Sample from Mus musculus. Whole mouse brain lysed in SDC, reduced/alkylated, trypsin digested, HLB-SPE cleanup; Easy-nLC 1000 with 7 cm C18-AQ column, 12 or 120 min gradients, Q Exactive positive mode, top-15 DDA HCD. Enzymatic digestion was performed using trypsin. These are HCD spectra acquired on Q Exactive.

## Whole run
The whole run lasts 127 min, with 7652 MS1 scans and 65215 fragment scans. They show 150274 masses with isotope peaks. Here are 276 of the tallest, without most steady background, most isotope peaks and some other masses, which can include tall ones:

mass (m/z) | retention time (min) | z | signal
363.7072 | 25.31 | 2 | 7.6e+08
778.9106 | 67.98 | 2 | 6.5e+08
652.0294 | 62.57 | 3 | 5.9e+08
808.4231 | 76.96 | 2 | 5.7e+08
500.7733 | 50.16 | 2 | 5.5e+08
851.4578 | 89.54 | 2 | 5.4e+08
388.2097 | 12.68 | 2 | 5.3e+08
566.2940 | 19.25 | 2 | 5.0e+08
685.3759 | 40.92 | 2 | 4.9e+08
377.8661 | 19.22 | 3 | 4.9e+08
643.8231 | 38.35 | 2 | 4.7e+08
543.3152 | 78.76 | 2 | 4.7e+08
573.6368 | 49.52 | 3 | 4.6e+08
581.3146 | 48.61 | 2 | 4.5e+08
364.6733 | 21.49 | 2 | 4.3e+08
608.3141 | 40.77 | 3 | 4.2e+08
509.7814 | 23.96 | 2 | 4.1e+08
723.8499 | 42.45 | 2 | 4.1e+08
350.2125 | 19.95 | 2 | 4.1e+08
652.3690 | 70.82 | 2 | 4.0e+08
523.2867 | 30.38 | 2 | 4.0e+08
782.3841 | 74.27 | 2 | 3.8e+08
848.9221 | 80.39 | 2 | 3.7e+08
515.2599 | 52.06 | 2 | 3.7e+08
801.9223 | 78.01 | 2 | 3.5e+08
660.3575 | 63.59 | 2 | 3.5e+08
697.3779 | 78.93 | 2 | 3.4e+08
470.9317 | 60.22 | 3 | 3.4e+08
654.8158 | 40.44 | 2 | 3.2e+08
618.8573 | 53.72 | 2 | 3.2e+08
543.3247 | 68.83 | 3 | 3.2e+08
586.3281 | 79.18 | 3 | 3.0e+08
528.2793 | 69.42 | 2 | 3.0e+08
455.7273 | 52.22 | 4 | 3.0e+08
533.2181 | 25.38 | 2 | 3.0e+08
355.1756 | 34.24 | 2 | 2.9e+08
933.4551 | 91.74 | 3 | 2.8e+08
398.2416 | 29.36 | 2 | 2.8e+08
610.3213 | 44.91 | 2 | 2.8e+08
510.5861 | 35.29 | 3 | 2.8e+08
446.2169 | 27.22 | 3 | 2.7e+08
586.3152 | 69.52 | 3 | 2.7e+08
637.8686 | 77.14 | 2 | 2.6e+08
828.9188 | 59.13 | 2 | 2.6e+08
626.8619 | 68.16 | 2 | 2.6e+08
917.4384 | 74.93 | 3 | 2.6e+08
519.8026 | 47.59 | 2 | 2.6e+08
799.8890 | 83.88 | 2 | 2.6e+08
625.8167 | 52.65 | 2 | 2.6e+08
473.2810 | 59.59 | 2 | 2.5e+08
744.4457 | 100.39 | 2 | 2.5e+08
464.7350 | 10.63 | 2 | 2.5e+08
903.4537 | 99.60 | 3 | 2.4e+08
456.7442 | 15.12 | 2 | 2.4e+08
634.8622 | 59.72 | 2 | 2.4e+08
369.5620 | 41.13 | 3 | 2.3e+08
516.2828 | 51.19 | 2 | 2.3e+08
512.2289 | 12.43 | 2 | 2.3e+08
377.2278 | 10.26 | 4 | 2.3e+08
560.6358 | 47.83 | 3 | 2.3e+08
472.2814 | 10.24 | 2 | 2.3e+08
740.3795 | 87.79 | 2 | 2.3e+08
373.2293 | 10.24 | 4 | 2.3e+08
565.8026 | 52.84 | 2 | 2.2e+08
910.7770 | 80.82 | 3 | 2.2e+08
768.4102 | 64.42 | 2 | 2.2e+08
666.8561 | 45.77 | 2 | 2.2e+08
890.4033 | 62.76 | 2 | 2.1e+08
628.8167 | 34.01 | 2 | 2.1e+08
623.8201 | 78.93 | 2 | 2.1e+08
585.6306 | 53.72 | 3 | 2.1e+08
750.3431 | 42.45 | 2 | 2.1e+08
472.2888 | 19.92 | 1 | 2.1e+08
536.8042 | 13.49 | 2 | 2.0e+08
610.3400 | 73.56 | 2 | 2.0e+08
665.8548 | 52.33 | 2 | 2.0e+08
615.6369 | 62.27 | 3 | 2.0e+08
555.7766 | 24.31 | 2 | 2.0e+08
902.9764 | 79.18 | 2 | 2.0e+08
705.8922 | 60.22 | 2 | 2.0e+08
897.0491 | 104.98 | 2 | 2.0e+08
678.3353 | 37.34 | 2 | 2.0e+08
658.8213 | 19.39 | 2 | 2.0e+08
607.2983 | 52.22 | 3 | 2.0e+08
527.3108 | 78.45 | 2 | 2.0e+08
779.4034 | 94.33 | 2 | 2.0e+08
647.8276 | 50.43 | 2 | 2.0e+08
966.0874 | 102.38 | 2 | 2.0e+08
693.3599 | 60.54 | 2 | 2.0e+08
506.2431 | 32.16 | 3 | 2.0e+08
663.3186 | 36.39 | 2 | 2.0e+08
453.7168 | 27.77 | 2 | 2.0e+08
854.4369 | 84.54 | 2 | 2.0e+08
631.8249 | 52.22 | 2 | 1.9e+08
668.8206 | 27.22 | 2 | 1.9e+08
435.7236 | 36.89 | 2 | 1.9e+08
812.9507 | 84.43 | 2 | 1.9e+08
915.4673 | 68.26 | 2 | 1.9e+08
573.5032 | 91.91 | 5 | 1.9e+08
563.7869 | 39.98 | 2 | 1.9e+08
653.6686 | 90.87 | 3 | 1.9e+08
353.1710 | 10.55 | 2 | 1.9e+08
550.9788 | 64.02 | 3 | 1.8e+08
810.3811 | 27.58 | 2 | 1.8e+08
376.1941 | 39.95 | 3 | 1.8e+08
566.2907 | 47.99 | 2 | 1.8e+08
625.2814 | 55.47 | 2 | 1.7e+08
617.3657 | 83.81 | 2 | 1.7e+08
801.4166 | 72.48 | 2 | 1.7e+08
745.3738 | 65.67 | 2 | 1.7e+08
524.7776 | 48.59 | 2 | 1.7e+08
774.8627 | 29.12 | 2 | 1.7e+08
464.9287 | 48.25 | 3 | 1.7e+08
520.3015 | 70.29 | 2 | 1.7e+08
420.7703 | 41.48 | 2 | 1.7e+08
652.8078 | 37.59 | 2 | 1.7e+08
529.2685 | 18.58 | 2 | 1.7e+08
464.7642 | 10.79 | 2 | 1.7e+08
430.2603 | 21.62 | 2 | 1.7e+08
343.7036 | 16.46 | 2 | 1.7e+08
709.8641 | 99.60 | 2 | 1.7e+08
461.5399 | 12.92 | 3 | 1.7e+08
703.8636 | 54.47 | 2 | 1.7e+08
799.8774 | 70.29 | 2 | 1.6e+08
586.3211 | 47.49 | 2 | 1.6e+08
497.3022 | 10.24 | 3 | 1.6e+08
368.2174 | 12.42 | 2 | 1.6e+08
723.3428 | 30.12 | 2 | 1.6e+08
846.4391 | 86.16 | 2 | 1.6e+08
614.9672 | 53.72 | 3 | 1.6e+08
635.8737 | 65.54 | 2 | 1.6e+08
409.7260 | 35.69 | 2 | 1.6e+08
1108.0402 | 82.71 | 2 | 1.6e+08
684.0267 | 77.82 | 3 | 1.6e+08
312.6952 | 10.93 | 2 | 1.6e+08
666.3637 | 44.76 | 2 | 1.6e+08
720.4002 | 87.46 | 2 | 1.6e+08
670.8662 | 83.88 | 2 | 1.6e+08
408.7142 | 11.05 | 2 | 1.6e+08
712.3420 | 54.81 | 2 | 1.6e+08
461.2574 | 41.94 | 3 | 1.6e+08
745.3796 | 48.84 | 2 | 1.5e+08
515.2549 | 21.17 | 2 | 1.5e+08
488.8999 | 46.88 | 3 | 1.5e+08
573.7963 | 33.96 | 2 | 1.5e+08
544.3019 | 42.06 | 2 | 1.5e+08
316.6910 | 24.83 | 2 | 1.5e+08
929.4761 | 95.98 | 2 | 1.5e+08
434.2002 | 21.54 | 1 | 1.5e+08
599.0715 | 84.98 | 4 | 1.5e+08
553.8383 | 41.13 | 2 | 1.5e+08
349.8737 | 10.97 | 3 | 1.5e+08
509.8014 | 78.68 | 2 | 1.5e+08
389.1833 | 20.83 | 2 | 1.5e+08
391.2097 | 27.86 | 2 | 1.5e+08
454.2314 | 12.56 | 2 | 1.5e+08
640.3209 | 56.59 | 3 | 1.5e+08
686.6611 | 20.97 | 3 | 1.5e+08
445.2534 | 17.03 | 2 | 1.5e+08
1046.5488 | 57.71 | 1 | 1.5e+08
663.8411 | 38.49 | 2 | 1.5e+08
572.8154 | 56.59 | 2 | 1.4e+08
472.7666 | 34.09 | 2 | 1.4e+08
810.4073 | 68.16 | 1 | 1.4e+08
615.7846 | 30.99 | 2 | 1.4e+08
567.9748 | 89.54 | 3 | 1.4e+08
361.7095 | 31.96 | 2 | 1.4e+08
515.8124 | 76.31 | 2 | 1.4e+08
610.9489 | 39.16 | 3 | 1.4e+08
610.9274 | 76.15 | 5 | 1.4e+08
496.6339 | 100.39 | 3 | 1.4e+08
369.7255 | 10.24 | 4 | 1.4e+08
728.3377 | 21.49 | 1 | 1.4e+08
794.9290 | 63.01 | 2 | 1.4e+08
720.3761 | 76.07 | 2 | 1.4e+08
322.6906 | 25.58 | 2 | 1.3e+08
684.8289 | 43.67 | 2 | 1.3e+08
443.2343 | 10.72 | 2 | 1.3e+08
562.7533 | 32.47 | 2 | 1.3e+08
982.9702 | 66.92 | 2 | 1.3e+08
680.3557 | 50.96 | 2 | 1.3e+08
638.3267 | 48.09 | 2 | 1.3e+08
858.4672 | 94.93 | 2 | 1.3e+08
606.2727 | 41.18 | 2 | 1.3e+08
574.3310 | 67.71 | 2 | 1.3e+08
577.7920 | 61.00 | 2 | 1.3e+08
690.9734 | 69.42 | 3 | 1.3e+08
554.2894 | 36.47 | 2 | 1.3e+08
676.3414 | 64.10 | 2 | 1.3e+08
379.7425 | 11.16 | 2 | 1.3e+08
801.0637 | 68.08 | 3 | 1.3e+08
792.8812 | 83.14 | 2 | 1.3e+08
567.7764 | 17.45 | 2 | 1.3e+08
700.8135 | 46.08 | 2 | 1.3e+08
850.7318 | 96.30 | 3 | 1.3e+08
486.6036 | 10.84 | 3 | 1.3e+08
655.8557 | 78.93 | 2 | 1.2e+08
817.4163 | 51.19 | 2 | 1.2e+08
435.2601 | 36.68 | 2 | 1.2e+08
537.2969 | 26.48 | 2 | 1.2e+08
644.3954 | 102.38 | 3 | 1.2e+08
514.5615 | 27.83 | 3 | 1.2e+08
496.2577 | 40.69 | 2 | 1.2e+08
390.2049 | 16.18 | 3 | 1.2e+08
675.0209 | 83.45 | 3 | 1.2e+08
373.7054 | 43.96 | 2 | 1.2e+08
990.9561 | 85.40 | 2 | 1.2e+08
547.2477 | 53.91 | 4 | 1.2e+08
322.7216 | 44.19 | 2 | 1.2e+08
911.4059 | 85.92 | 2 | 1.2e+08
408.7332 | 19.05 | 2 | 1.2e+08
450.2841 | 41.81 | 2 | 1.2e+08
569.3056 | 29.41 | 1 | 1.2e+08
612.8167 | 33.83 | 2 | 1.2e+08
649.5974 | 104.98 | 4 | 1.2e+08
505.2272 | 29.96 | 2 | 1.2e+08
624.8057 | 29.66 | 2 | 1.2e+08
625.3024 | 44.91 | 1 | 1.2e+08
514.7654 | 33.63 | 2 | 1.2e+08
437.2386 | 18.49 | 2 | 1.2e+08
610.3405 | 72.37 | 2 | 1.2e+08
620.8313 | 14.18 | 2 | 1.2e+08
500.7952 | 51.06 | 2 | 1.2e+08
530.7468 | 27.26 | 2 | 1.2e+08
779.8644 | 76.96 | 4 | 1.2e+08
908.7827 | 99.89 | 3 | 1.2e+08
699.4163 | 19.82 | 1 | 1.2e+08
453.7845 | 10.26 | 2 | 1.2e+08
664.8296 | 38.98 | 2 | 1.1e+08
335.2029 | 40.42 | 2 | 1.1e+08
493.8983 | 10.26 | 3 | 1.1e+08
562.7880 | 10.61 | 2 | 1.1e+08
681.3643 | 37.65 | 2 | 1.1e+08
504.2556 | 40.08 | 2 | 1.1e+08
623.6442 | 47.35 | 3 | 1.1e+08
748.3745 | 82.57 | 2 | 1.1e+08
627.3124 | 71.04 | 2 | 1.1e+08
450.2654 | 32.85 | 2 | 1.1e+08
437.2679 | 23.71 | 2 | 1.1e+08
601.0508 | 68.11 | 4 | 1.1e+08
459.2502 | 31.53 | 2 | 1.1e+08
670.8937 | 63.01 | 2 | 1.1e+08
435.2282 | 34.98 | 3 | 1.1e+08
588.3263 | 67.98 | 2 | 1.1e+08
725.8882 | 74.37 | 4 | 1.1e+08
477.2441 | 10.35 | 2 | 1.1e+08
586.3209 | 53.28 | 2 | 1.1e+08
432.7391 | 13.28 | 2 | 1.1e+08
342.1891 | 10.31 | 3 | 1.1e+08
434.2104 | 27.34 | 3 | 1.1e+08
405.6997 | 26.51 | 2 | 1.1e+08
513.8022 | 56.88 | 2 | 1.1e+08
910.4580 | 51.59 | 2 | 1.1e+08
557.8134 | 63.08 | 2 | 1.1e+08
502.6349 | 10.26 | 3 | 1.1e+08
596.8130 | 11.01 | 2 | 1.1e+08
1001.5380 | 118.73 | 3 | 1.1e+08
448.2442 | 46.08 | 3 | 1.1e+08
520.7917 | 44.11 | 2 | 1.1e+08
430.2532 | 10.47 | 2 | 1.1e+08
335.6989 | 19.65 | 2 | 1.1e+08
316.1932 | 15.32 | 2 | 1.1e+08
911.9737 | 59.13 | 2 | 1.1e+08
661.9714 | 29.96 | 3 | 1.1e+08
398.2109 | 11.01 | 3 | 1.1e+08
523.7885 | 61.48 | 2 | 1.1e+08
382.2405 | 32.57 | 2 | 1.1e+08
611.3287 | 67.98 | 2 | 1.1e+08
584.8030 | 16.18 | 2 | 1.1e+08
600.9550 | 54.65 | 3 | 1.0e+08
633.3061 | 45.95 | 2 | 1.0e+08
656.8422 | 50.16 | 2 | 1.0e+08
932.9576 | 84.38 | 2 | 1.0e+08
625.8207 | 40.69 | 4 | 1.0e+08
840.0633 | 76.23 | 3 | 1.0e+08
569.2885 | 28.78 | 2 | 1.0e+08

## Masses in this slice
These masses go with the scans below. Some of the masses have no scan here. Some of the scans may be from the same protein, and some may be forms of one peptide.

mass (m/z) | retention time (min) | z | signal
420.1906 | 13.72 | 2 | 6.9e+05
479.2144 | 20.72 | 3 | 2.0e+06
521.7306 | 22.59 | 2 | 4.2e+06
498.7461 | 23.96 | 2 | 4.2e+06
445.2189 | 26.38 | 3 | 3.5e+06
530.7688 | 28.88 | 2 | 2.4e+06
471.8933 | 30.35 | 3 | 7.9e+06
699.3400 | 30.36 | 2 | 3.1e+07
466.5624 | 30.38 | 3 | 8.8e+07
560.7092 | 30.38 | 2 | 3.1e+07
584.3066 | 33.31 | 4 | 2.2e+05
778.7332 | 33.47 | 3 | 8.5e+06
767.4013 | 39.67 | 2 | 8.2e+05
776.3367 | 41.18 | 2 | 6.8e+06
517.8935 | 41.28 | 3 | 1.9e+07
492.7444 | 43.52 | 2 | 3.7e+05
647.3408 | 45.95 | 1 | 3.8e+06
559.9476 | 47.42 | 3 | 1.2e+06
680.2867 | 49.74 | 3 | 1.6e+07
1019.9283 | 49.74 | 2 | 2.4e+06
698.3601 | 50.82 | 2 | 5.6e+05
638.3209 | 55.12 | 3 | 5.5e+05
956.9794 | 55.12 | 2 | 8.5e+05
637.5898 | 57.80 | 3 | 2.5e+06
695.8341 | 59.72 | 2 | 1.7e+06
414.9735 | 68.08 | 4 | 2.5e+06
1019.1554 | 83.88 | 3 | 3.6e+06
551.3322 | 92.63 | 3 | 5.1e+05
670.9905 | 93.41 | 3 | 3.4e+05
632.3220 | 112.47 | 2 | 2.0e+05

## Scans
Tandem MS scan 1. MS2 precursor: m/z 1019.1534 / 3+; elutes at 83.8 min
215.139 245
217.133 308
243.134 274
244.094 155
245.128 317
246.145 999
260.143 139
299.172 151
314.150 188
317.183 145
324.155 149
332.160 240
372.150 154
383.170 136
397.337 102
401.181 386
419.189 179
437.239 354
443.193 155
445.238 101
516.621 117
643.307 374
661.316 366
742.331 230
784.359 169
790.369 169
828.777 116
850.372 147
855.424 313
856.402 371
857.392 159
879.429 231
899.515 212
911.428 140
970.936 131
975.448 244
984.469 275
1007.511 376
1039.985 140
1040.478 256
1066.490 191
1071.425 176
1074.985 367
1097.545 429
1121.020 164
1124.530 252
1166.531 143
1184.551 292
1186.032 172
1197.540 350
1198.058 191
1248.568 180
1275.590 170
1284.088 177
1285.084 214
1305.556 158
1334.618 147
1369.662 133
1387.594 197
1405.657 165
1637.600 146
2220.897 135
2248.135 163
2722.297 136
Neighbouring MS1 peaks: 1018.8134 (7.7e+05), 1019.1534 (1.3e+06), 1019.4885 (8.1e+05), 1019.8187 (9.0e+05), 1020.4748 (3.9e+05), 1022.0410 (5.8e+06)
Matches:
  IEPFSSPPELPDVMKPQ[+0.9840]DSGGSANEQAVQ, 40%
  IEPFSSPPELPDVMKPQDSGGSAN[+0.9840]EQAVQ, 20%
  IEPFSSPPELPDVMKPQDSGGSANEQAVQ via the M+1 peak, 15%
From: Elongin-B (Elob, P62869), if the peptide is right
Assignments (top candidate): a2 (215.139) | b2 (243.134) | y2 (246.145) | y3-H2O (299.172) | int. PFS-H2O (314.150) | y3 (317.183) | int. PPE (324.155) | int. PFS (332.160) | int. NEQ (372.150) | int. PFSS (419.189) | int. PPEL (437.239) | int. PDVM (443.193) | y4 (445.238) | b6-H2O (643.307) | b6 (661.316) | y7-NH3 (742.331) | b8 (855.424) | y19-H2O 2+ (970.936) | b9 (984.469) | b19-NH3 2+ (1039.985) | b19-NH3 2+ M+1 (1040.478) | b10 (1097.545) | b23 2+ (1184.551) | y23 2+ (1198.058) | y25 2+ (1285.084) | b27 2+ (1405.657)

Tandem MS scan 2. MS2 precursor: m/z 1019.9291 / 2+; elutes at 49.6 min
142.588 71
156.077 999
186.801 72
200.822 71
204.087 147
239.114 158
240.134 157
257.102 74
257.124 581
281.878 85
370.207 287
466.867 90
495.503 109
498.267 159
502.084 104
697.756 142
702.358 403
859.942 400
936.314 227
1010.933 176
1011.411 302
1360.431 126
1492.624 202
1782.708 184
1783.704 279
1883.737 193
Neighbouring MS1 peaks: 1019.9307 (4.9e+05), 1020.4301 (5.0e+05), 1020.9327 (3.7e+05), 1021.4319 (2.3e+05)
Matches:
  KEC[+57.0215]ENC[+57.0215]DC[+57.0215]LQGFQLTH, 99%
From: Tubulin beta-3 chain (Tubb3, Q9ERD7)
Assignments: y1 (156.077) | y2-H2O (239.114) | b2-H2O (240.134) | y2 (257.124) | y3 (370.207) | y4 (498.267) | b11 2+ (697.756) | y6 (702.358) | b7 (936.314) | precursor-H2O 2+ (1010.933) | precursor-NH3 2+ (1011.411) | y12 (1492.624) | b14 (1782.708) | b14 M+1 (1783.704) | b15 (1883.737)

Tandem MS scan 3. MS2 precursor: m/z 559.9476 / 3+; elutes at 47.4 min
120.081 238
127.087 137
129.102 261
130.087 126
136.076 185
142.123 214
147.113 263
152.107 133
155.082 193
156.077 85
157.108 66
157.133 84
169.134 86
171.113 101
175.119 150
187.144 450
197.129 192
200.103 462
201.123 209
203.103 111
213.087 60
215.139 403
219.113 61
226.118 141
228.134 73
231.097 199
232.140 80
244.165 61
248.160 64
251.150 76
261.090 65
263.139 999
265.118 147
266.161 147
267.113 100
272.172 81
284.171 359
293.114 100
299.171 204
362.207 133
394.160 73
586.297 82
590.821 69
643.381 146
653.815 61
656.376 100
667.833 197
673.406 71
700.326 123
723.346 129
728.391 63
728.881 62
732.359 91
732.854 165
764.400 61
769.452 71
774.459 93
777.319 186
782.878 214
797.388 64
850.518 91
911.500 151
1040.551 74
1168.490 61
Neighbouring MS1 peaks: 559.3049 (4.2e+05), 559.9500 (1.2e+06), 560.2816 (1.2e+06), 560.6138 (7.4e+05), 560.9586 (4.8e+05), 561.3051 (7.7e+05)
Matches:
  LTEYMEHTYLIHK, 99%
From: Oxysterol-binding protein-related protein 1 (Osbpl1a, Q91XL9)
Assignments: y1-H2O (129.102) | y1-NH3 (130.087) | imm. Y (136.076) | y1 (147.113) | a2 (187.144) | b2-H2O (197.129) | b2 (215.139) | y2-H2O (266.161) | y2 (284.171) | int. TEY (394.160) | y9 2+ (586.297) | y5-NH3 (656.376) | y10 2+ (667.833) | y5 (673.406) | y11-H2O 2+ (723.346) | y11 2+ (732.359) | y6 (774.459) | y12 2+ (782.878) | y7 (911.500) | y8 (1040.551) | b9 (1168.490)

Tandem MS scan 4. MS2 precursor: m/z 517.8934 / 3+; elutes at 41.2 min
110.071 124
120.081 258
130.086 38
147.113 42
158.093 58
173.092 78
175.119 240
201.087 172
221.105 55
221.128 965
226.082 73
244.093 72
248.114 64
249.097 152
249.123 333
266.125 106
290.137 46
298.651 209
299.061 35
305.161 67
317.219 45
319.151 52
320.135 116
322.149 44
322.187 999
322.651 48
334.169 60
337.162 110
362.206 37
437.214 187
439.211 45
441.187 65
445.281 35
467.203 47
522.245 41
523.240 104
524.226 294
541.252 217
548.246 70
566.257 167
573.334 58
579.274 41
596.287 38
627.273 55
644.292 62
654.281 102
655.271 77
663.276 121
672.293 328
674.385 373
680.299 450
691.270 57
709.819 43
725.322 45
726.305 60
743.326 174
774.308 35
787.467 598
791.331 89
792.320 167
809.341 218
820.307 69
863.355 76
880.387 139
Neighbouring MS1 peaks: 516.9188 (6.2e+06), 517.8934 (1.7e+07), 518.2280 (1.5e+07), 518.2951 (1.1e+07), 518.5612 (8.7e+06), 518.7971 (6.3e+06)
Matches:
  QHAFGMAENEDFR, 99%
From: Synapsin-2 (Syn2, Q64332)
Assignments: imm. H (110.071) | imm. F (120.081) | y1-NH3 (158.093) | int. AE-CO (173.092) | y1 (175.119) | int. AE (201.087) | int. EN-H2O (226.082) | int. EN (244.093) | b2-H2O (248.114) | b2-NH3 (249.097) | b2 (266.125) | y2-NH3 (305.161) | b3-H2O (319.151) | b3-NH3 (320.135) | y2 (322.187) | b3 (337.162) | y3 (437.214) | b4-NH3 (467.203) | b5-H2O (523.240) | b5-NH3 (524.226) | b5 (541.252) | y4-H2O (548.246) | y4 (566.257) | b6-H2O (654.281) | b6-NH3 (655.271) | y5-NH3 (663.276) | b6 (672.293) | y5 (680.299) | b7-H2O (725.322) | b7-NH3 (726.305) | b7 (743.326) | y6-H2O (791.331) | y6-NH3 (792.320) | y6 (809.341) | y7-NH3 (863.355) | y7 (880.387)
Probably mixed in: TFITQQGIK (2+, m/z 518.30): y1 (147.113) | b2 (249.123) | y3 (317.219) | b3 (362.206) | y5 (573.334) | y6 (674.385) | y7 (787.467)

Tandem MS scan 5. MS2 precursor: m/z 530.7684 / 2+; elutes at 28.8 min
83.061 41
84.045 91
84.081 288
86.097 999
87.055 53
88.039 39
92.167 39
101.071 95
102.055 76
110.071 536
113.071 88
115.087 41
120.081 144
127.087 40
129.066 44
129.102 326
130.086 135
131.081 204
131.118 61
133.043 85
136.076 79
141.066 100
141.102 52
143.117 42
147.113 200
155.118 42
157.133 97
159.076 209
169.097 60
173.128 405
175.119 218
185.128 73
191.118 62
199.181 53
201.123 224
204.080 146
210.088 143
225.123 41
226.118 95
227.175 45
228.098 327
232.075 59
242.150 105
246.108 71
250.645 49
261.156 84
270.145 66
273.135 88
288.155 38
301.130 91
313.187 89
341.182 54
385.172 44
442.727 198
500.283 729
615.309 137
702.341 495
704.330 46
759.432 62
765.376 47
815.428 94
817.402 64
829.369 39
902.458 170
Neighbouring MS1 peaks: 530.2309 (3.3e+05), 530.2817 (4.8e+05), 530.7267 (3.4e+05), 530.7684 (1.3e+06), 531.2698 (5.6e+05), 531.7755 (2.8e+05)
Matches:
  ASSLSDPVER, 99%
From: Oxysterol-binding protein-related protein 1 (Osbpl1a, Q91XL9)
Assignments: imm. E-H2O (84.045) | imm. L/I (86.097) | imm. D (88.039) | imm. E (102.055) | a2 (131.081) | b2-H2O (141.066) | b2 (159.076) | int. SL-CO (173.128) | y1 (175.119) | int. SL (201.123) | b3-H2O (228.098) | b3 (246.108) | int. SSL-H2O (270.145) | int. SSL (288.155) | b4-H2O (341.182) | y8-H2O 2+ (442.727) | y4 (500.283) | y5 (615.309) | y6 (702.341) | y7 (815.428) | y8 (902.458)

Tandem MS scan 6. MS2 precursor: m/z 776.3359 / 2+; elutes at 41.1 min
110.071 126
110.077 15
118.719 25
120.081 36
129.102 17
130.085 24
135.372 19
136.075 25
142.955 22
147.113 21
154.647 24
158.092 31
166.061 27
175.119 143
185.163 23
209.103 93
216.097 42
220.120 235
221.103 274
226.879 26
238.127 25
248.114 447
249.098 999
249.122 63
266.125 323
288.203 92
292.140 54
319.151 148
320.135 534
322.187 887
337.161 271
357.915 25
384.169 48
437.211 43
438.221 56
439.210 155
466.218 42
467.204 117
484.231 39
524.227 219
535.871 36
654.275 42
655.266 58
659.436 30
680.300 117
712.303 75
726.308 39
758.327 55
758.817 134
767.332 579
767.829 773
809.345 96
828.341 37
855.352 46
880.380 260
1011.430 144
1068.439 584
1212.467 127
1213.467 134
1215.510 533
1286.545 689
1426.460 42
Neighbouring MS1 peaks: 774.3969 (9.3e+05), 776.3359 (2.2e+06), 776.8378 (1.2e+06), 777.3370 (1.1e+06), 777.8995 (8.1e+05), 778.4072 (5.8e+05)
Same neutral mass as scan 4, in a different charge state and at about the same time. The peaks in common include that scan's b2, b3, y1, y2, y3, y5, y6 and y7.
Matches:
  QHAFGMAENEDFR, 99%
From: Synapsin-2 (Syn2, Q64332)
Assignments: imm. H (110.071) | imm. F (120.081) | y1-NH3 (158.092) | y1 (175.119) | int. HA (209.103) | a2 (238.127) | b2-H2O (248.114) | b2-NH3 (249.098) | b2 (266.125) | b3-H2O (319.151) | b3-NH3 (320.135) | y2 (322.187) | b3 (337.161) | y3 (437.211) | b4-H2O (466.218) | b4-NH3 (467.204) | b4 (484.231) | b5-NH3 (524.227) | b6-H2O (654.275) | b6-NH3 (655.266) | y5 (680.300) | y12 2+ (712.303) | b7-NH3 (726.308) | precursor-H2O 2+ (767.332) | precursor-NH3 2+ (767.829) | y6 (809.345) | b8-NH3 (855.352) | y7 (880.380) | y8 (1011.430) | y9 (1068.439) | b11-H2O (1212.467) | b11-NH3 (1213.467) | y10 (1215.510) | y11 (1286.545)

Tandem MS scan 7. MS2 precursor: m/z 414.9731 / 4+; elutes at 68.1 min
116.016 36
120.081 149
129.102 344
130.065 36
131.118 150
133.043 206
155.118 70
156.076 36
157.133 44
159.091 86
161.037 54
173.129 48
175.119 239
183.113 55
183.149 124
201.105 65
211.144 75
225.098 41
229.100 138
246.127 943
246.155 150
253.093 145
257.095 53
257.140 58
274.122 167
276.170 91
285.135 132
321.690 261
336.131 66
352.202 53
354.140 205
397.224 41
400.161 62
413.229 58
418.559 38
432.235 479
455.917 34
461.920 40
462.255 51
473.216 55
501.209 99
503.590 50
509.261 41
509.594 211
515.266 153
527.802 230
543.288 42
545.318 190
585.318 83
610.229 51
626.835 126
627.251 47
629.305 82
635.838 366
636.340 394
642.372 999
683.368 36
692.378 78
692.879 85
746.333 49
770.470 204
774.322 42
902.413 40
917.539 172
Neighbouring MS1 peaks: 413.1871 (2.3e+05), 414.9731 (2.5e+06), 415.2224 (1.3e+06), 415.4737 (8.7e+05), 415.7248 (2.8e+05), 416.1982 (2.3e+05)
Matches:
  IC[+57.0215]LTDHFKPLWAR, 99%
From: Ubiquitin-fold modifier-conjugating enzyme 1 (Ufc1, Q9CR09)
Assignments: imm. F (120.081) | imm. C(cam) (133.043) | imm. W (159.091) | y1 (175.119) | int. PL-CO (183.149) | int. PL (211.144) | int. DH-CO (225.098) | a2 (246.127) | y2 (246.155) | int. DH (253.093) | int. HF-CO (257.140) | b2 (274.122) | int. FK (276.170) | int. HF (285.135) | y5 2+ (321.690) | int. TDH-H2O (336.131) | y8 3+ (352.202) | int. TDH (354.140) | int. PLW (397.224) | int. DHF (400.161) | int. HFK (413.229) | y3 (432.235) | y11 3+ (461.920) | y11 3+ M+1 (462.255) | int. TDHF (501.209) | y12 3+ (515.266) | y8 2+ (527.802) | y4 (545.318) | y9 2+ (585.318) | y10-H2O 2+ (626.835) | y10 2+ (635.838) | y10 2+ M+1 (636.340) | y5 (642.372) | y11-H2O 2+ (683.368) | y11 2+ (692.378) | y11 2+ M+1 (692.879) | y6 (770.470) | y7 (917.539)

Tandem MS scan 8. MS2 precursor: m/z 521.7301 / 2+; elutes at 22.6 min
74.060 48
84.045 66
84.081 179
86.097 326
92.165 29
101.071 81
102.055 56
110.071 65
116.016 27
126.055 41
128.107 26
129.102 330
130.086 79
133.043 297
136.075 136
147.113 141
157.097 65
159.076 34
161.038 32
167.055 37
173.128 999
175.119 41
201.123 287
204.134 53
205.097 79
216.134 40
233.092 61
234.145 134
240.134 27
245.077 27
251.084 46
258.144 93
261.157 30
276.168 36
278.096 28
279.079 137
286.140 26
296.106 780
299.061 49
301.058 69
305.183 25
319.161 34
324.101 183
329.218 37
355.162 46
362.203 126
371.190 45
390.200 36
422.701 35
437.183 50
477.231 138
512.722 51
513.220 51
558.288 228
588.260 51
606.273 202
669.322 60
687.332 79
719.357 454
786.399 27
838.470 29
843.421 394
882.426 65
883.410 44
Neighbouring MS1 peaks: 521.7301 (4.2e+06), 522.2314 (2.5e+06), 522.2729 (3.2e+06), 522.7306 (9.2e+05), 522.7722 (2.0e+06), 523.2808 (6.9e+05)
Matches:
  C[+57.0215]YLEDGASK, 99%
From: Neuronal growth regulator 1 (Negr1, Q80Z24)
Assignments: imm. E-H2O (84.045) | imm. K-NH3 (84.081) | imm. L/I (86.097) | imm. E (102.055) | y1-H2O (129.102) | y1-NH3 (130.086) | a1 (133.043) | imm. Y (136.075) | y1 (147.113) | int. AS (159.076) | y2-H2O (216.134) | y2 (234.145) | int. ED (245.077) | a2 (296.106) | y3 (305.183) | b2 (324.101) | y4 (362.203) | b3 (437.183) | y5 (477.231) | precursor-H2O 2+ (512.722) | precursor-NH3 2+ (513.220) | y6-H2O (588.260) | y6 (606.273) | y7 (719.357) | y8 (882.426)

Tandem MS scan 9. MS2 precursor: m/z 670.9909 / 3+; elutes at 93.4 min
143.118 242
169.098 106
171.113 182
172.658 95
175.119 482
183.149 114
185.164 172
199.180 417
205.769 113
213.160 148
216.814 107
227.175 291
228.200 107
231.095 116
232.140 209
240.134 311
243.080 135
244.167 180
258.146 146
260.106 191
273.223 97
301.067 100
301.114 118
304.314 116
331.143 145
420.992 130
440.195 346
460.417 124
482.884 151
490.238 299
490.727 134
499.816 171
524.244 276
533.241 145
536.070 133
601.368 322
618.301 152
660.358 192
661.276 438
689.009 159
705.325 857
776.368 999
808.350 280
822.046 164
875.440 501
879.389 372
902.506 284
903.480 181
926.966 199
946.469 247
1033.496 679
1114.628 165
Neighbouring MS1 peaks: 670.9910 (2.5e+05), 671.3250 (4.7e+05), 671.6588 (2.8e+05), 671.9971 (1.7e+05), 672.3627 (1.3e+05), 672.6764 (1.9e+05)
Matches:
  MQC[+57.0215]VAAFAVSAVASQWER, 99%
From: Oxysterol-binding protein-related protein 1 (Osbpl1a, Q91XL9)
Assignments: int. VA-CO (143.118) | int. VA (171.113) | y1 (175.119) | int. AVS-H2O (240.134) | b2-NH3 (243.080) | int. AVS (258.146) | b2 (260.106) | int. C[+57.0215]VA (331.143) | y3 (490.238) | y4 (618.301) | b6 (661.276) | y5 (705.325) | y6 (776.368) | b7 (808.350) | y7 (875.440) | b8 (879.389) | y8 (946.469) | y9 (1033.496)

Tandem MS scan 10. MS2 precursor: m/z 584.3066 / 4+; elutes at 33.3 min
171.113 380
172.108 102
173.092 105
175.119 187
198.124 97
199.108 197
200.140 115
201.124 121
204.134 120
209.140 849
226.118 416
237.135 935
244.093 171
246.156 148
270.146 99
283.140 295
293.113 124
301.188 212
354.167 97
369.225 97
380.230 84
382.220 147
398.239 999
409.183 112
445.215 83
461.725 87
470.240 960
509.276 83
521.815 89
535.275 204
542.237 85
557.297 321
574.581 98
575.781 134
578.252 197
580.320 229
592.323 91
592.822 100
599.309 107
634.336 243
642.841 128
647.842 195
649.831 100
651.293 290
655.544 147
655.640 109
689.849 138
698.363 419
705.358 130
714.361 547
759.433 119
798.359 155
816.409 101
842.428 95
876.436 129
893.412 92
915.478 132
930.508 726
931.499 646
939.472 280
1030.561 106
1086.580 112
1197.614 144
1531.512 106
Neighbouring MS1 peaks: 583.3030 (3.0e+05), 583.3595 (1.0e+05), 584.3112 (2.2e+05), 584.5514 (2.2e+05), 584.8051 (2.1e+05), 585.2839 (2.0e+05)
Matches:
  TPPQRPPPQGGPGQPQGMQPPGK, 90%
From: Synapsin-2 (Syn2, Q64332)
Assignments: a2 (171.113) | b2 (199.108) | y2 (204.134) | int. PQG (283.140) | y3 (301.188) | y4-H2O (380.230) | int. PQR (382.220) | y4 (398.239) | y9-NH3 2+ (461.725) | y9 2+ (470.240) | y5-NH3 (509.276) | int. PQGMQ (542.237) | b11 2+ (557.297) | b5 (580.320) | b13 2+ (634.336) | b14-NH3 2+ (689.849) | b14 2+ (698.363) | y7 (714.361) | y8 (842.428) | y9 (939.472)

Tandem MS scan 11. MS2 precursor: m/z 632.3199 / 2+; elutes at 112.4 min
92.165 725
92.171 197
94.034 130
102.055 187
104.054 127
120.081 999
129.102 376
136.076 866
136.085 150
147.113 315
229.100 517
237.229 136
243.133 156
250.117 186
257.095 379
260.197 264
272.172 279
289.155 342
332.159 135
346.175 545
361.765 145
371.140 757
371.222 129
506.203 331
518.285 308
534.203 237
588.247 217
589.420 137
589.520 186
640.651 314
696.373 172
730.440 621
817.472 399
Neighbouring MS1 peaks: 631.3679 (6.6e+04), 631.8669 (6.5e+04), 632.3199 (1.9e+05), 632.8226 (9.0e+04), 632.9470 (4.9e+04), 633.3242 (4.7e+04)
Matches:
  C[+39.9949]LNYVLEELK, 75%
From: Proline dehydrogenase 1, mitochondrial (Prodh, Q9WU79), if the peptide is right
Assignments: imm. E (102.055) | y1-H2O (129.102) | imm. Y (136.076) | y1 (147.113) | a2 (229.100) | int. LE (243.133) | b2 (257.095) | y2 (260.197) | b3 (371.140) | y4 (518.285) | b4 (534.203) | y6 (730.440)

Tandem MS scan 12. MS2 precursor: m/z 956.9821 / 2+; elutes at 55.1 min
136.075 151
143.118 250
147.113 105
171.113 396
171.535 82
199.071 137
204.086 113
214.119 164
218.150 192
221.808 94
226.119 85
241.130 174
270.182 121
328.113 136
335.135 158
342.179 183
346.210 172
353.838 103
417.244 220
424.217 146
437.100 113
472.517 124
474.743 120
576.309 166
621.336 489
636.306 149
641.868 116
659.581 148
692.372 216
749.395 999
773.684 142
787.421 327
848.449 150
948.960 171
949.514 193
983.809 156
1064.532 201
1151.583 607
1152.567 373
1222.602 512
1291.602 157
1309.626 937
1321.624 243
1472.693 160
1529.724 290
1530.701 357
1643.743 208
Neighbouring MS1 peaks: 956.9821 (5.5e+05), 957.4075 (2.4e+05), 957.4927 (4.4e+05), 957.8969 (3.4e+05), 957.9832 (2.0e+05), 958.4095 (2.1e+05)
Matches:
  AVVNGYSASDTVGAGFAQAK, 99%
From: Heat shock 70 kDa protein 12A (Hspa12a, Q8K0U4)
Assignments: imm. Y (136.075) | a2 (143.118) | y1 (147.113) | b2 (171.113) | int. VN (214.119) | y2 (218.150) | b3 (270.182) | int. NGY (335.135) | y3 (346.210) | y4 (417.244) | b5-NH3 (424.217) | y6 (621.336) | y7 (692.372) | y8 (749.395) | y9 (848.449) | y10 (949.514) | y11 (1064.532) | y12 (1151.583) | y13 (1222.602) | y14-H2O (1291.602) | y14 (1309.626) | y15 (1472.693) | y16 (1529.724) | y17 (1643.743)

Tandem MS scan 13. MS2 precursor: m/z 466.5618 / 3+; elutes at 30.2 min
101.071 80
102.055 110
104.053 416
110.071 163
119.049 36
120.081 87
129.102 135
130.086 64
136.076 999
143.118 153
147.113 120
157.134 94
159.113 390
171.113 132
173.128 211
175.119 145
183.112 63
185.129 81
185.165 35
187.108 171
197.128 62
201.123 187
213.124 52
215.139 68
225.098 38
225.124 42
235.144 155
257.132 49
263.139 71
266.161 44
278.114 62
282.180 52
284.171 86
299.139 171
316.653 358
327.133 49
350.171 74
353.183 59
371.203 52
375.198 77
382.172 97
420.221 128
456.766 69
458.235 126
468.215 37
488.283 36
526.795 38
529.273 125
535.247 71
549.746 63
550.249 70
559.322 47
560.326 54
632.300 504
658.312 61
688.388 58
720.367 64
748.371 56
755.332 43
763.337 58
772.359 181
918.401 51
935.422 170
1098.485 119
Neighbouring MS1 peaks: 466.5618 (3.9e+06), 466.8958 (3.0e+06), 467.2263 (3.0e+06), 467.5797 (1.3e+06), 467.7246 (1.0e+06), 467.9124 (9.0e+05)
Matches:
  ISVYYNEASSHK, 99%
From: Tubulin beta-3 chain (Tubb3, Q9ERD7)
Assignments: imm. E (102.055) | imm. H (110.071) | y1-H2O (129.102) | y1-NH3 (130.086) | imm. Y (136.076) | y1 (147.113) | a2 (173.128) | b2-H2O (183.112) | b2 (201.123) | y2-H2O (266.161) | b3-H2O (282.180) | y2 (284.171) | int. SVY (350.171) | y3 (371.203) | y4 (458.235) | y8 2+ (468.215) | y5 (529.273) | y9 2+ (549.746) | y9 2+ M+1 (550.249) | y6 (658.312) | y7-NH3 (755.332) | y7 (772.359) | y8-NH3 (918.401) | y8 (935.422) | y9 (1098.485)

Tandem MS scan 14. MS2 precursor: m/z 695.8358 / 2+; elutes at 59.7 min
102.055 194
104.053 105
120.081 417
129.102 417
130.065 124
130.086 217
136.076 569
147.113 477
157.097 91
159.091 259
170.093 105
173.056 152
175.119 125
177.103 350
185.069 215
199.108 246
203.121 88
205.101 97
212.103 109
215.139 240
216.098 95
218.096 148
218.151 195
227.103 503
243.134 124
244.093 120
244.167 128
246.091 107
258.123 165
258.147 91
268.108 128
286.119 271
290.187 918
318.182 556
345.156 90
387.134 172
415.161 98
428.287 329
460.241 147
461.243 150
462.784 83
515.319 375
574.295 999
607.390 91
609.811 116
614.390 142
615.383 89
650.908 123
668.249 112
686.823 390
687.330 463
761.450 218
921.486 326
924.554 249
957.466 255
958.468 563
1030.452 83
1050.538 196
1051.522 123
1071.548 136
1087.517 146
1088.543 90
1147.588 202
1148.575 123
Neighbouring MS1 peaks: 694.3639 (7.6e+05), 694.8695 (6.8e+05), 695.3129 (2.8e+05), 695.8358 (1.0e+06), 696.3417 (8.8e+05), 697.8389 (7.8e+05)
Matches:
  GDAPEC[+57.0215]FVSPLAK, 99%
From: Monofunctional C1-tetrahydrofolate synthase, mitochondrial (Mthfd1l, Q3V3R1)
Assignments: imm. E (102.055) | imm. F (120.081) | y1-H2O (129.102) | y1-NH3 (130.086) | y1 (147.113) | b2 (173.056) | a3 (216.098) | y2 (218.151) | b3 (244.093) | int. PEC[+57.0215] (387.134) | y4 (428.287) | y8 2+ (461.243) | y5 (515.319) | y10 2+ (574.295) | y11 2+ (609.811) | y6 (614.390) | precursor-NH3 2+ (687.330) | y7 (761.450) | y8 (921.486) | y9 (1050.538) | y10 (1147.588)

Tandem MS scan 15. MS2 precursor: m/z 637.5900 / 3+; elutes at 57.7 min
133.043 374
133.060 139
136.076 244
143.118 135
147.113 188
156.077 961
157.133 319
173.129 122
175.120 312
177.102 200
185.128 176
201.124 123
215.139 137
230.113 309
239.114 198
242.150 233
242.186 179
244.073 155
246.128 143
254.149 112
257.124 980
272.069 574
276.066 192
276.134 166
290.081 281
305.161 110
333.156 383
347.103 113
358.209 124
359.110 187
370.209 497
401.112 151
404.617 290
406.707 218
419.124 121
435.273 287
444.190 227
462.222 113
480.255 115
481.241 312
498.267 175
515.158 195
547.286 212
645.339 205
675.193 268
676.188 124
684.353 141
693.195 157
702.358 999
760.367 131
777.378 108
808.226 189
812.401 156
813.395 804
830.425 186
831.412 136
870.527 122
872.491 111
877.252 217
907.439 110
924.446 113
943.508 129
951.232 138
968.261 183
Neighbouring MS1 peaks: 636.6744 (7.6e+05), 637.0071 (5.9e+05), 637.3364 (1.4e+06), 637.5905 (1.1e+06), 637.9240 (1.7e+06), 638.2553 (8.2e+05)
Compared with scan 2, the neutral mass is about 128.10 Da lighter. Recurring here: that scan's y1, y2, y3, y4 and y6. Shifted by that mass: scan 2's b7 to 808.226 (b6 here).
Matches:
  EC[+57.0215]ENC[+57.0215]DC[+57.0215]LQGFQLTH, 99%
From: Tubulin beta-3 chain (Tubb3, Q9ERD7)
Assignments: imm. C(cam) (133.043) | y1 (156.077) | int. LT (215.139) | y2-H2O (239.114) | int. LQ (242.150) | y2 (257.124) | b2-H2O (272.069) | int. C[+57.0215]D (276.066) | int. FQ (276.134) | b2 (290.081) | int. QGF (333.156) | y3 (370.209) | b3-H2O (401.112) | y7-H2O 2+ (406.707) | b3 (419.124) | y4-H2O (480.255) | y4-NH3 (481.241) | y4 (498.267) | b4-H2O (515.158) | y5 (645.339) | b5-H2O (675.193) | y6-H2O (684.353) | b5 (693.195) | y6 (702.358) | b6 (808.226) | y7-H2O (812.401) | y7-NH3 (813.395) | y7 (830.425) | y8 (943.508) | b7-NH3 (951.232) | b7 (968.261)

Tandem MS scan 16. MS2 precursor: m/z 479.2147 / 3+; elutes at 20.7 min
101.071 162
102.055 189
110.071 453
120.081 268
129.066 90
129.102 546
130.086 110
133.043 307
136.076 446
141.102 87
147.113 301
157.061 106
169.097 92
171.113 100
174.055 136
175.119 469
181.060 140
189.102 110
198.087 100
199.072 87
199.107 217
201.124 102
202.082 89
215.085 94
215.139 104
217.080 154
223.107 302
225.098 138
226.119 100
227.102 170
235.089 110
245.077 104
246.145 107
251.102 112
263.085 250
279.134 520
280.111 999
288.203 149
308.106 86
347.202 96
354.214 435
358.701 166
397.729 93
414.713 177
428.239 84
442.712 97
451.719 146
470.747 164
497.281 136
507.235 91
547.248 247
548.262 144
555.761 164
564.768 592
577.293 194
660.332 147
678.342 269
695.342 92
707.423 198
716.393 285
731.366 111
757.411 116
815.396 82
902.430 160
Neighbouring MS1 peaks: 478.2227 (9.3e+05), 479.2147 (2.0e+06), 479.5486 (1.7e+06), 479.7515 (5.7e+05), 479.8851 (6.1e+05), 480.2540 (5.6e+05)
Matches:
  C[+57.0215]FPESHTTEATR, 99%
From: Bleomycin hydrolase (Blmh, Q8R016)
Assignments: imm. E (102.055) | imm. H (110.071) | imm. F (120.081) | a1 (133.043) | y1 (175.119) | a2 (280.111) | b2 (308.106) | y3 (347.202) | y8-H2O 2+ (442.712) | y8 2+ (451.719) | y9-H2O 2+ (507.235) | y10-H2O 2+ (555.761) | y10 2+ (564.768) | y5 (577.293) | y6-H2O (660.332) | y6 (678.342) | y7 (815.396) | y8 (902.430)

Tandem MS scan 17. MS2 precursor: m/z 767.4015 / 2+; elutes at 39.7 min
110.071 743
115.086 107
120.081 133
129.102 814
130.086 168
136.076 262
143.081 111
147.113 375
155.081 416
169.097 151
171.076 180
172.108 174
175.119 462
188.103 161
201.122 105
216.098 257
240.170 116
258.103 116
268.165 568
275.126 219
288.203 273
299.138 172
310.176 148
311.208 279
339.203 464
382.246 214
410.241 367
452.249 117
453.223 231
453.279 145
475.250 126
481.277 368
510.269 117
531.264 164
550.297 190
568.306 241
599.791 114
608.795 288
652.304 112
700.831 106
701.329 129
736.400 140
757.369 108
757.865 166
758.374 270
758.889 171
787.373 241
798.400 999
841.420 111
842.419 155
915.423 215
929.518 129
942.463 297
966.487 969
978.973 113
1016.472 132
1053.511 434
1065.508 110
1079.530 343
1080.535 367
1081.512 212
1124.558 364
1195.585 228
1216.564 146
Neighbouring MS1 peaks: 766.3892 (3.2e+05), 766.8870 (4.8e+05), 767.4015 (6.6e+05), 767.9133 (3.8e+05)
Matches:
  PGLAAASPAPPEAQEK, 99%
From: Cytochrome c oxidase copper chaperone (Cox17, P56394)
Assignments: int. AA-CO (115.086) | y1-H2O (129.102) | y1-NH3 (130.086) | int. AA (143.081) | y1 (147.113) | b2 (155.081) | int. PA (169.097) | a3 (240.170) | b3 (268.165) | a4 (311.208) | b4 (339.203) | a5 (382.246) | b5 (410.241) | a6 (453.279) | y4 (475.250) | b6 (481.277) | b7-H2O (550.297) | b7 (568.306) | b9 (736.400) | precursor-NH3 2+ (758.889) | y7 (798.400) | y9 (966.487) | y10 (1053.511) | y11 (1124.558) | y12 (1195.585)

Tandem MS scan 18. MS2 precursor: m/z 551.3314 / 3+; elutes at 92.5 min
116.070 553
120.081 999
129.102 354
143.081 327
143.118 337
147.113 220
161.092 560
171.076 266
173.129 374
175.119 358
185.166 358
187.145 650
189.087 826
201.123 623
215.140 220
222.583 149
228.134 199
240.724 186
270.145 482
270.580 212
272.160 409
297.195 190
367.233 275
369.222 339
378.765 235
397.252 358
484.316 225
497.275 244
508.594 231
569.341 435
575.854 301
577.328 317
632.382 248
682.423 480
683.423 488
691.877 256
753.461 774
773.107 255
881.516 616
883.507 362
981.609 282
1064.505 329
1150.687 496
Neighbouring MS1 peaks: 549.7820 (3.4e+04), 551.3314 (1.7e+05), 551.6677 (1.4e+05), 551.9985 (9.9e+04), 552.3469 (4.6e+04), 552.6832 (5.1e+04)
Matches:
  STVTIGLVQALTAHLK, 99%
From: Monofunctional C1-tetrahydrofolate synthase, mitochondrial (Mthfd1l, Q3V3R1)
Assignments: y1-H2O (129.102) | y1 (147.113) | a2 (161.092) | b2-H2O (171.076) | b2 (189.087) | b3-H2O (270.145) | int. TIG (272.160) | y3 (397.252) | y5 (569.341) | y11 2+ (575.854) | y12 2+ (632.382) | y6 (682.423) | y7 (753.461) | y8 (881.516) | y11 (1150.687)

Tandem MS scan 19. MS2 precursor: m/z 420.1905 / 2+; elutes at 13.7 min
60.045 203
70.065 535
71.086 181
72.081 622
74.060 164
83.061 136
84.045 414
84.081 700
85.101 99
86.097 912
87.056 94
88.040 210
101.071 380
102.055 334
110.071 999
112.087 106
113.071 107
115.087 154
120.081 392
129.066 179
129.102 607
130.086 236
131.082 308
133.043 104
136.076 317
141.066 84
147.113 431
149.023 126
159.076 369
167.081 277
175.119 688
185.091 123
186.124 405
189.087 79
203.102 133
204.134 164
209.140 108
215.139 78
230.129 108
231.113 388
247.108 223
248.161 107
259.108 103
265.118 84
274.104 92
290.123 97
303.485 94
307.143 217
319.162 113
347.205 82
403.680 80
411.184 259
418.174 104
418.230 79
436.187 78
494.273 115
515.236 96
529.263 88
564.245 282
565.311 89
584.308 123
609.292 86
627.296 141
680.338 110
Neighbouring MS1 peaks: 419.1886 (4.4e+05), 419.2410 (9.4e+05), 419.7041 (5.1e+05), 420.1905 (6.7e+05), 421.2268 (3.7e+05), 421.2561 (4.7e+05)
Matches:
  QFGAEC[+57.0215]K, 98%
From: Pleiotrophin (Ptn, P63089)
Assignments: imm. E-H2O (84.045) | imm. K-NH3 (84.081) | a1 (101.071) | imm. E (102.055) | imm. F (120.081) | y1-H2O (129.102) | y1-NH3 (130.086) | imm. C(cam) (133.043) | y1 (147.113) | b2-NH3 (259.108) | y2-NH3 (290.123) | y2 (307.143) | precursor-H2O 2+ (411.184) | y3-H2O (418.174) | y3 (436.187) | y5 (564.245)
Probably mixed in: ASDAGVYR (2+, m/z 419.70): b2 (159.076) | y1 (175.119) | b3 (274.104) | y4 (494.273) | y5 (565.311) | y6 (680.338)

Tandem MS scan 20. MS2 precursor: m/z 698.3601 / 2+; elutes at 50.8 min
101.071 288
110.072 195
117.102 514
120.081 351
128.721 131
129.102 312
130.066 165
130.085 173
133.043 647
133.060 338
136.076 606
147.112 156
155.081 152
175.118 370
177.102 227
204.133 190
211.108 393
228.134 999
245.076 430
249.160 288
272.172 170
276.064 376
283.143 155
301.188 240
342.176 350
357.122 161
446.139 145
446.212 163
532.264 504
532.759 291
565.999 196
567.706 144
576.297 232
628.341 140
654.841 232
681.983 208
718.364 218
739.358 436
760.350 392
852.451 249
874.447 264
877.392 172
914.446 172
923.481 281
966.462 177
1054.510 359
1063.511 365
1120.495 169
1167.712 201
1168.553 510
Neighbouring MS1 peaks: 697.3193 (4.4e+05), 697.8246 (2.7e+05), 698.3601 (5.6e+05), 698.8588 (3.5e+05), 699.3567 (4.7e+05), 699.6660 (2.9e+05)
Matches:
  VQNMALYADVSGK, 90%
From: Translocon-associated protein subunit delta (Ssr4, Q62186)
Assignments: imm. Q (101.071) | y1-H2O (129.102) | y1-NH3 (130.085) | imm. Y (136.076) | y1 (147.112) | y2 (204.133) | b2-NH3 (211.108) | b2 (228.134) | b3 (342.176) | y6 (576.297) | y7 (739.358) | y8 (852.451) | y9 (923.481) | y10 (1054.510) | y11 (1168.553)

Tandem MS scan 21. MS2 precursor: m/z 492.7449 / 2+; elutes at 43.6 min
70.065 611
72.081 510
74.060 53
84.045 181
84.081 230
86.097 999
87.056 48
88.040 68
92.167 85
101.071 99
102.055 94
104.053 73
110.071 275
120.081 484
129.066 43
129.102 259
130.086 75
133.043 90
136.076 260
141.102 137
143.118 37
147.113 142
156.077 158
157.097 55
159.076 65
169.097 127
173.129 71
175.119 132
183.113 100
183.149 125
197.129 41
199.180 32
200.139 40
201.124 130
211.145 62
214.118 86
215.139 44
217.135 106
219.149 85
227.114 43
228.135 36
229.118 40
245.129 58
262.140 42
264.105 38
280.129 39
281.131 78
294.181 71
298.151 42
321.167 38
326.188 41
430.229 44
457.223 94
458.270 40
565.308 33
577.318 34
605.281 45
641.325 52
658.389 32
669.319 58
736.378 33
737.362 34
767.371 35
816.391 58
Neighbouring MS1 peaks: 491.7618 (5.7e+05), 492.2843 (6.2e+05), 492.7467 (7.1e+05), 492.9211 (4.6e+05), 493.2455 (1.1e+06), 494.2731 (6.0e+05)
Matches:
  APFEEIAAH, 80%
From: Protein EFR3 homolog B (Efr3b, Q6ZQ18), if the peptide is right
Assignments: imm. P (70.065) | imm. E-H2O (84.045) | imm. L/I (86.097) | imm. E (102.055) | imm. H (110.071) | imm. F (120.081) | a2 (141.102) | y1 (156.077) | b2 (169.097) | int. PF-CO (217.135) | y2 (227.114) | int. PF (245.129) | y3 (298.151) | y8 2+ (457.223) | y6 (669.319) | y7 (816.391)

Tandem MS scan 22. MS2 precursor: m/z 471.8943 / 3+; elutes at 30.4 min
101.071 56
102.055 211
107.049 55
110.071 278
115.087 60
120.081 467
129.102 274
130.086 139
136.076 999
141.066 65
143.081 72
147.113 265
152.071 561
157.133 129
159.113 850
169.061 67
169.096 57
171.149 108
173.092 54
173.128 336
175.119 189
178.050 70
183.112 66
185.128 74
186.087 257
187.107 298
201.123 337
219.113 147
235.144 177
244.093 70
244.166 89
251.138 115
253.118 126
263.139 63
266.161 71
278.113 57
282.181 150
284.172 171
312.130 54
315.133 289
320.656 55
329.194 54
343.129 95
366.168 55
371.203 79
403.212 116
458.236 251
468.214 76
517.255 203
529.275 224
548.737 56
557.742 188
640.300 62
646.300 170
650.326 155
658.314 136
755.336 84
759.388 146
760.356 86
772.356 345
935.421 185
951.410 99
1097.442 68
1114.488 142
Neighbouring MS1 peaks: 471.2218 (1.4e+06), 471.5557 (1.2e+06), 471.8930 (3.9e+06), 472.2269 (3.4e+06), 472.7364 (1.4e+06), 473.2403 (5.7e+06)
Matches: unassigned

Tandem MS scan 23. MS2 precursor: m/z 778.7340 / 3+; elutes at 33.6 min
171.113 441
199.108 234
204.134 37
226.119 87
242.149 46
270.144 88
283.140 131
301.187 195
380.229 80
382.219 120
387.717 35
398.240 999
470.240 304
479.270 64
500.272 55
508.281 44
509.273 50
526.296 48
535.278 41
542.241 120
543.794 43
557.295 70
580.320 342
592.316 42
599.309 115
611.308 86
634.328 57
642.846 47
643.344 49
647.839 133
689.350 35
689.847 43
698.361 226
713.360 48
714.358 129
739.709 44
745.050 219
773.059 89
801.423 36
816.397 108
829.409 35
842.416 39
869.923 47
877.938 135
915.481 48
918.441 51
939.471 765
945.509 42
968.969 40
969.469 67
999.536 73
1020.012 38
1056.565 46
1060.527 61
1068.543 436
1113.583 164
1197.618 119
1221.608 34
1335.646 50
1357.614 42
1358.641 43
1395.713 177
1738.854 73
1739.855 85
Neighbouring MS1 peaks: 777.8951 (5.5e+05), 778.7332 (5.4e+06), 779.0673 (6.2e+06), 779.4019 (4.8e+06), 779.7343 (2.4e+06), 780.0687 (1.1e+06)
Same neutral mass as scan 10, at another charge and at about the same time. Shared peaks include that scan's b14 2+, y2, y3, y4, y7, y8, y9 and y9 2+.
Matches:
  TPPQRPPPQGGPGQPQGMQPPGK, 99%
From: Synapsin-2 (Syn2, Q64332)
Assignments: a2 (171.113) | b2 (199.108) | y2 (204.134) | int. PQ (226.119) | int. PQG (283.140) | y3 (301.187) | y4-H2O (380.229) | int. PQR (382.219) | b7 2+ (387.717) | y4 (398.240) | y9 2+ (470.240) | int. PPQR (479.270) | b9 2+ (500.272) | y5-NH3 (509.273) | y5 (526.296) | int. PQGMQ (542.241) | b11 2+ (557.295) | b5 (580.320) | y12 2+ (611.308) | b13 2+ (634.328) | b14-H2O 2+ (689.350) | b14-NH3 2+ (689.847) | b14 2+ (698.361) | y7 (714.358) | y22 3+ (745.050) | precursor-NH3 3+ (773.059) | y17 2+ (829.409) | y8 (842.416) | y18 2+ (877.938) | y9 (939.471) | b19 2+ (968.969) | b19 2+ M+1 (969.469) | b9 (999.536) | y20 2+ (1020.012) | b10 (1056.565) | y21 2+ (1068.543) | b11 (1113.583) | y12 (1221.608) | y14 (1335.646) | b14 (1395.713)

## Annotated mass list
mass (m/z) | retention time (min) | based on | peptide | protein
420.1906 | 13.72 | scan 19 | QFGAEC[+57.0215]K | Ptn
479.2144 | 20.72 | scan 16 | C[+57.0215]FPESHTTEATR | Blmh
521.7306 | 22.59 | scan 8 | C[+57.0215]YLEDGASK | Negr1
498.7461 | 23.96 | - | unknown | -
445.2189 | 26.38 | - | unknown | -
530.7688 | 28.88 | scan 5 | ASSLSDPVER | Osbpl1a
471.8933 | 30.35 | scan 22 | unknown | -
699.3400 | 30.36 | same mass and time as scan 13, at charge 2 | ISVYYNEASSHK | Tubb3
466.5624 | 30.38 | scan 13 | ISVYYNEASSHK | Tubb3
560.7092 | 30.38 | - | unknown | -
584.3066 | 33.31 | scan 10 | TPPQRPPPQGGPGQPQGMQPPGK | Syn2
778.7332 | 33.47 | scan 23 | TPPQRPPPQGGPGQPQGMQPPGK | Syn2
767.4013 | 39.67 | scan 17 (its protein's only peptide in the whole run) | PGLAAASPAPPEAQEK | Cox17 (rests on one peptide)
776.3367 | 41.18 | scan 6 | QHAFGMAENEDFR | Syn2
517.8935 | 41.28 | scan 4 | QHAFGMAENEDFR | Syn2
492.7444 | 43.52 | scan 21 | APFEEIAAH (uncertain) | Efr3b, if the peptide is right
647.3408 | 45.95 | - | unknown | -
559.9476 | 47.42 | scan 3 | LTEYMEHTYLIHK | Osbpl1a
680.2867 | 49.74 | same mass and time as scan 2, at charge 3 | KEC[+57.0215]ENC[+57.0215]DC[+57.0215]LQGFQLTH | Tubb3
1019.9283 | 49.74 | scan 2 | KEC[+57.0215]ENC[+57.0215]DC[+57.0215]LQGFQLTH | Tubb3
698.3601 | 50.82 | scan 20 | VQNMALYADVSGK | Ssr4
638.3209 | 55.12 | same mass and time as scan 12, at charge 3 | AVVNGYSASDTVGAGFAQAK | Hspa12a
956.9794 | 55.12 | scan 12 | AVVNGYSASDTVGAGFAQAK | Hspa12a
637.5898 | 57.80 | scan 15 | EC[+57.0215]ENC[+57.0215]DC[+57.0215]LQGFQLTH | Tubb3
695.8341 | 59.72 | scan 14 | GDAPEC[+57.0215]FVSPLAK | Mthfd1l
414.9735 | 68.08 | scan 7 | IC[+57.0215]LTDHFKPLWAR | Ufc1
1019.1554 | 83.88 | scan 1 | IEPFSSPPELPDVMKPQ[+0.9840]DSGGSANEQAVQ (only a guess) | Elob, if the peptide is right
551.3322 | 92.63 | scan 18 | STVTIGLVQALTAHLK | Mthfd1l
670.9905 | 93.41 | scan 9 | MQC[+57.0215]VAAFAVSAVASQWER | Osbpl1a
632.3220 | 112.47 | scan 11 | C[+39.9949]LNYVLEELK (uncertain) | Prodh, if the peptide is right

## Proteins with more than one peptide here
- Scans 2, 13 and 15: 3 peptides of Tubulin beta-3 chain (Tubb3, Q9ERD7). These scans cover residues 47-58 and 122-137 of its 450 residues.
- Scans 3, 5 and 9: 3 peptides of Oxysterol-binding protein-related protein 1 (Osbpl1a, Q91XL9). These scans cover residues 580-620 of its 950 residues.
- Scans 4, 6, 10 and 23: 2 peptides of Synapsin-2 (Syn2, Q64332). These scans cover residues 188-200 and 449-471 of its 586 residues.
- Scans 14 and 18: 2 peptides of Monofunctional C1-tetrahydrofolate synthase, mitochondrial (Mthfd1l, Q3V3R1). These scans cover residues 192-204 and 429-444 of its 977 residues.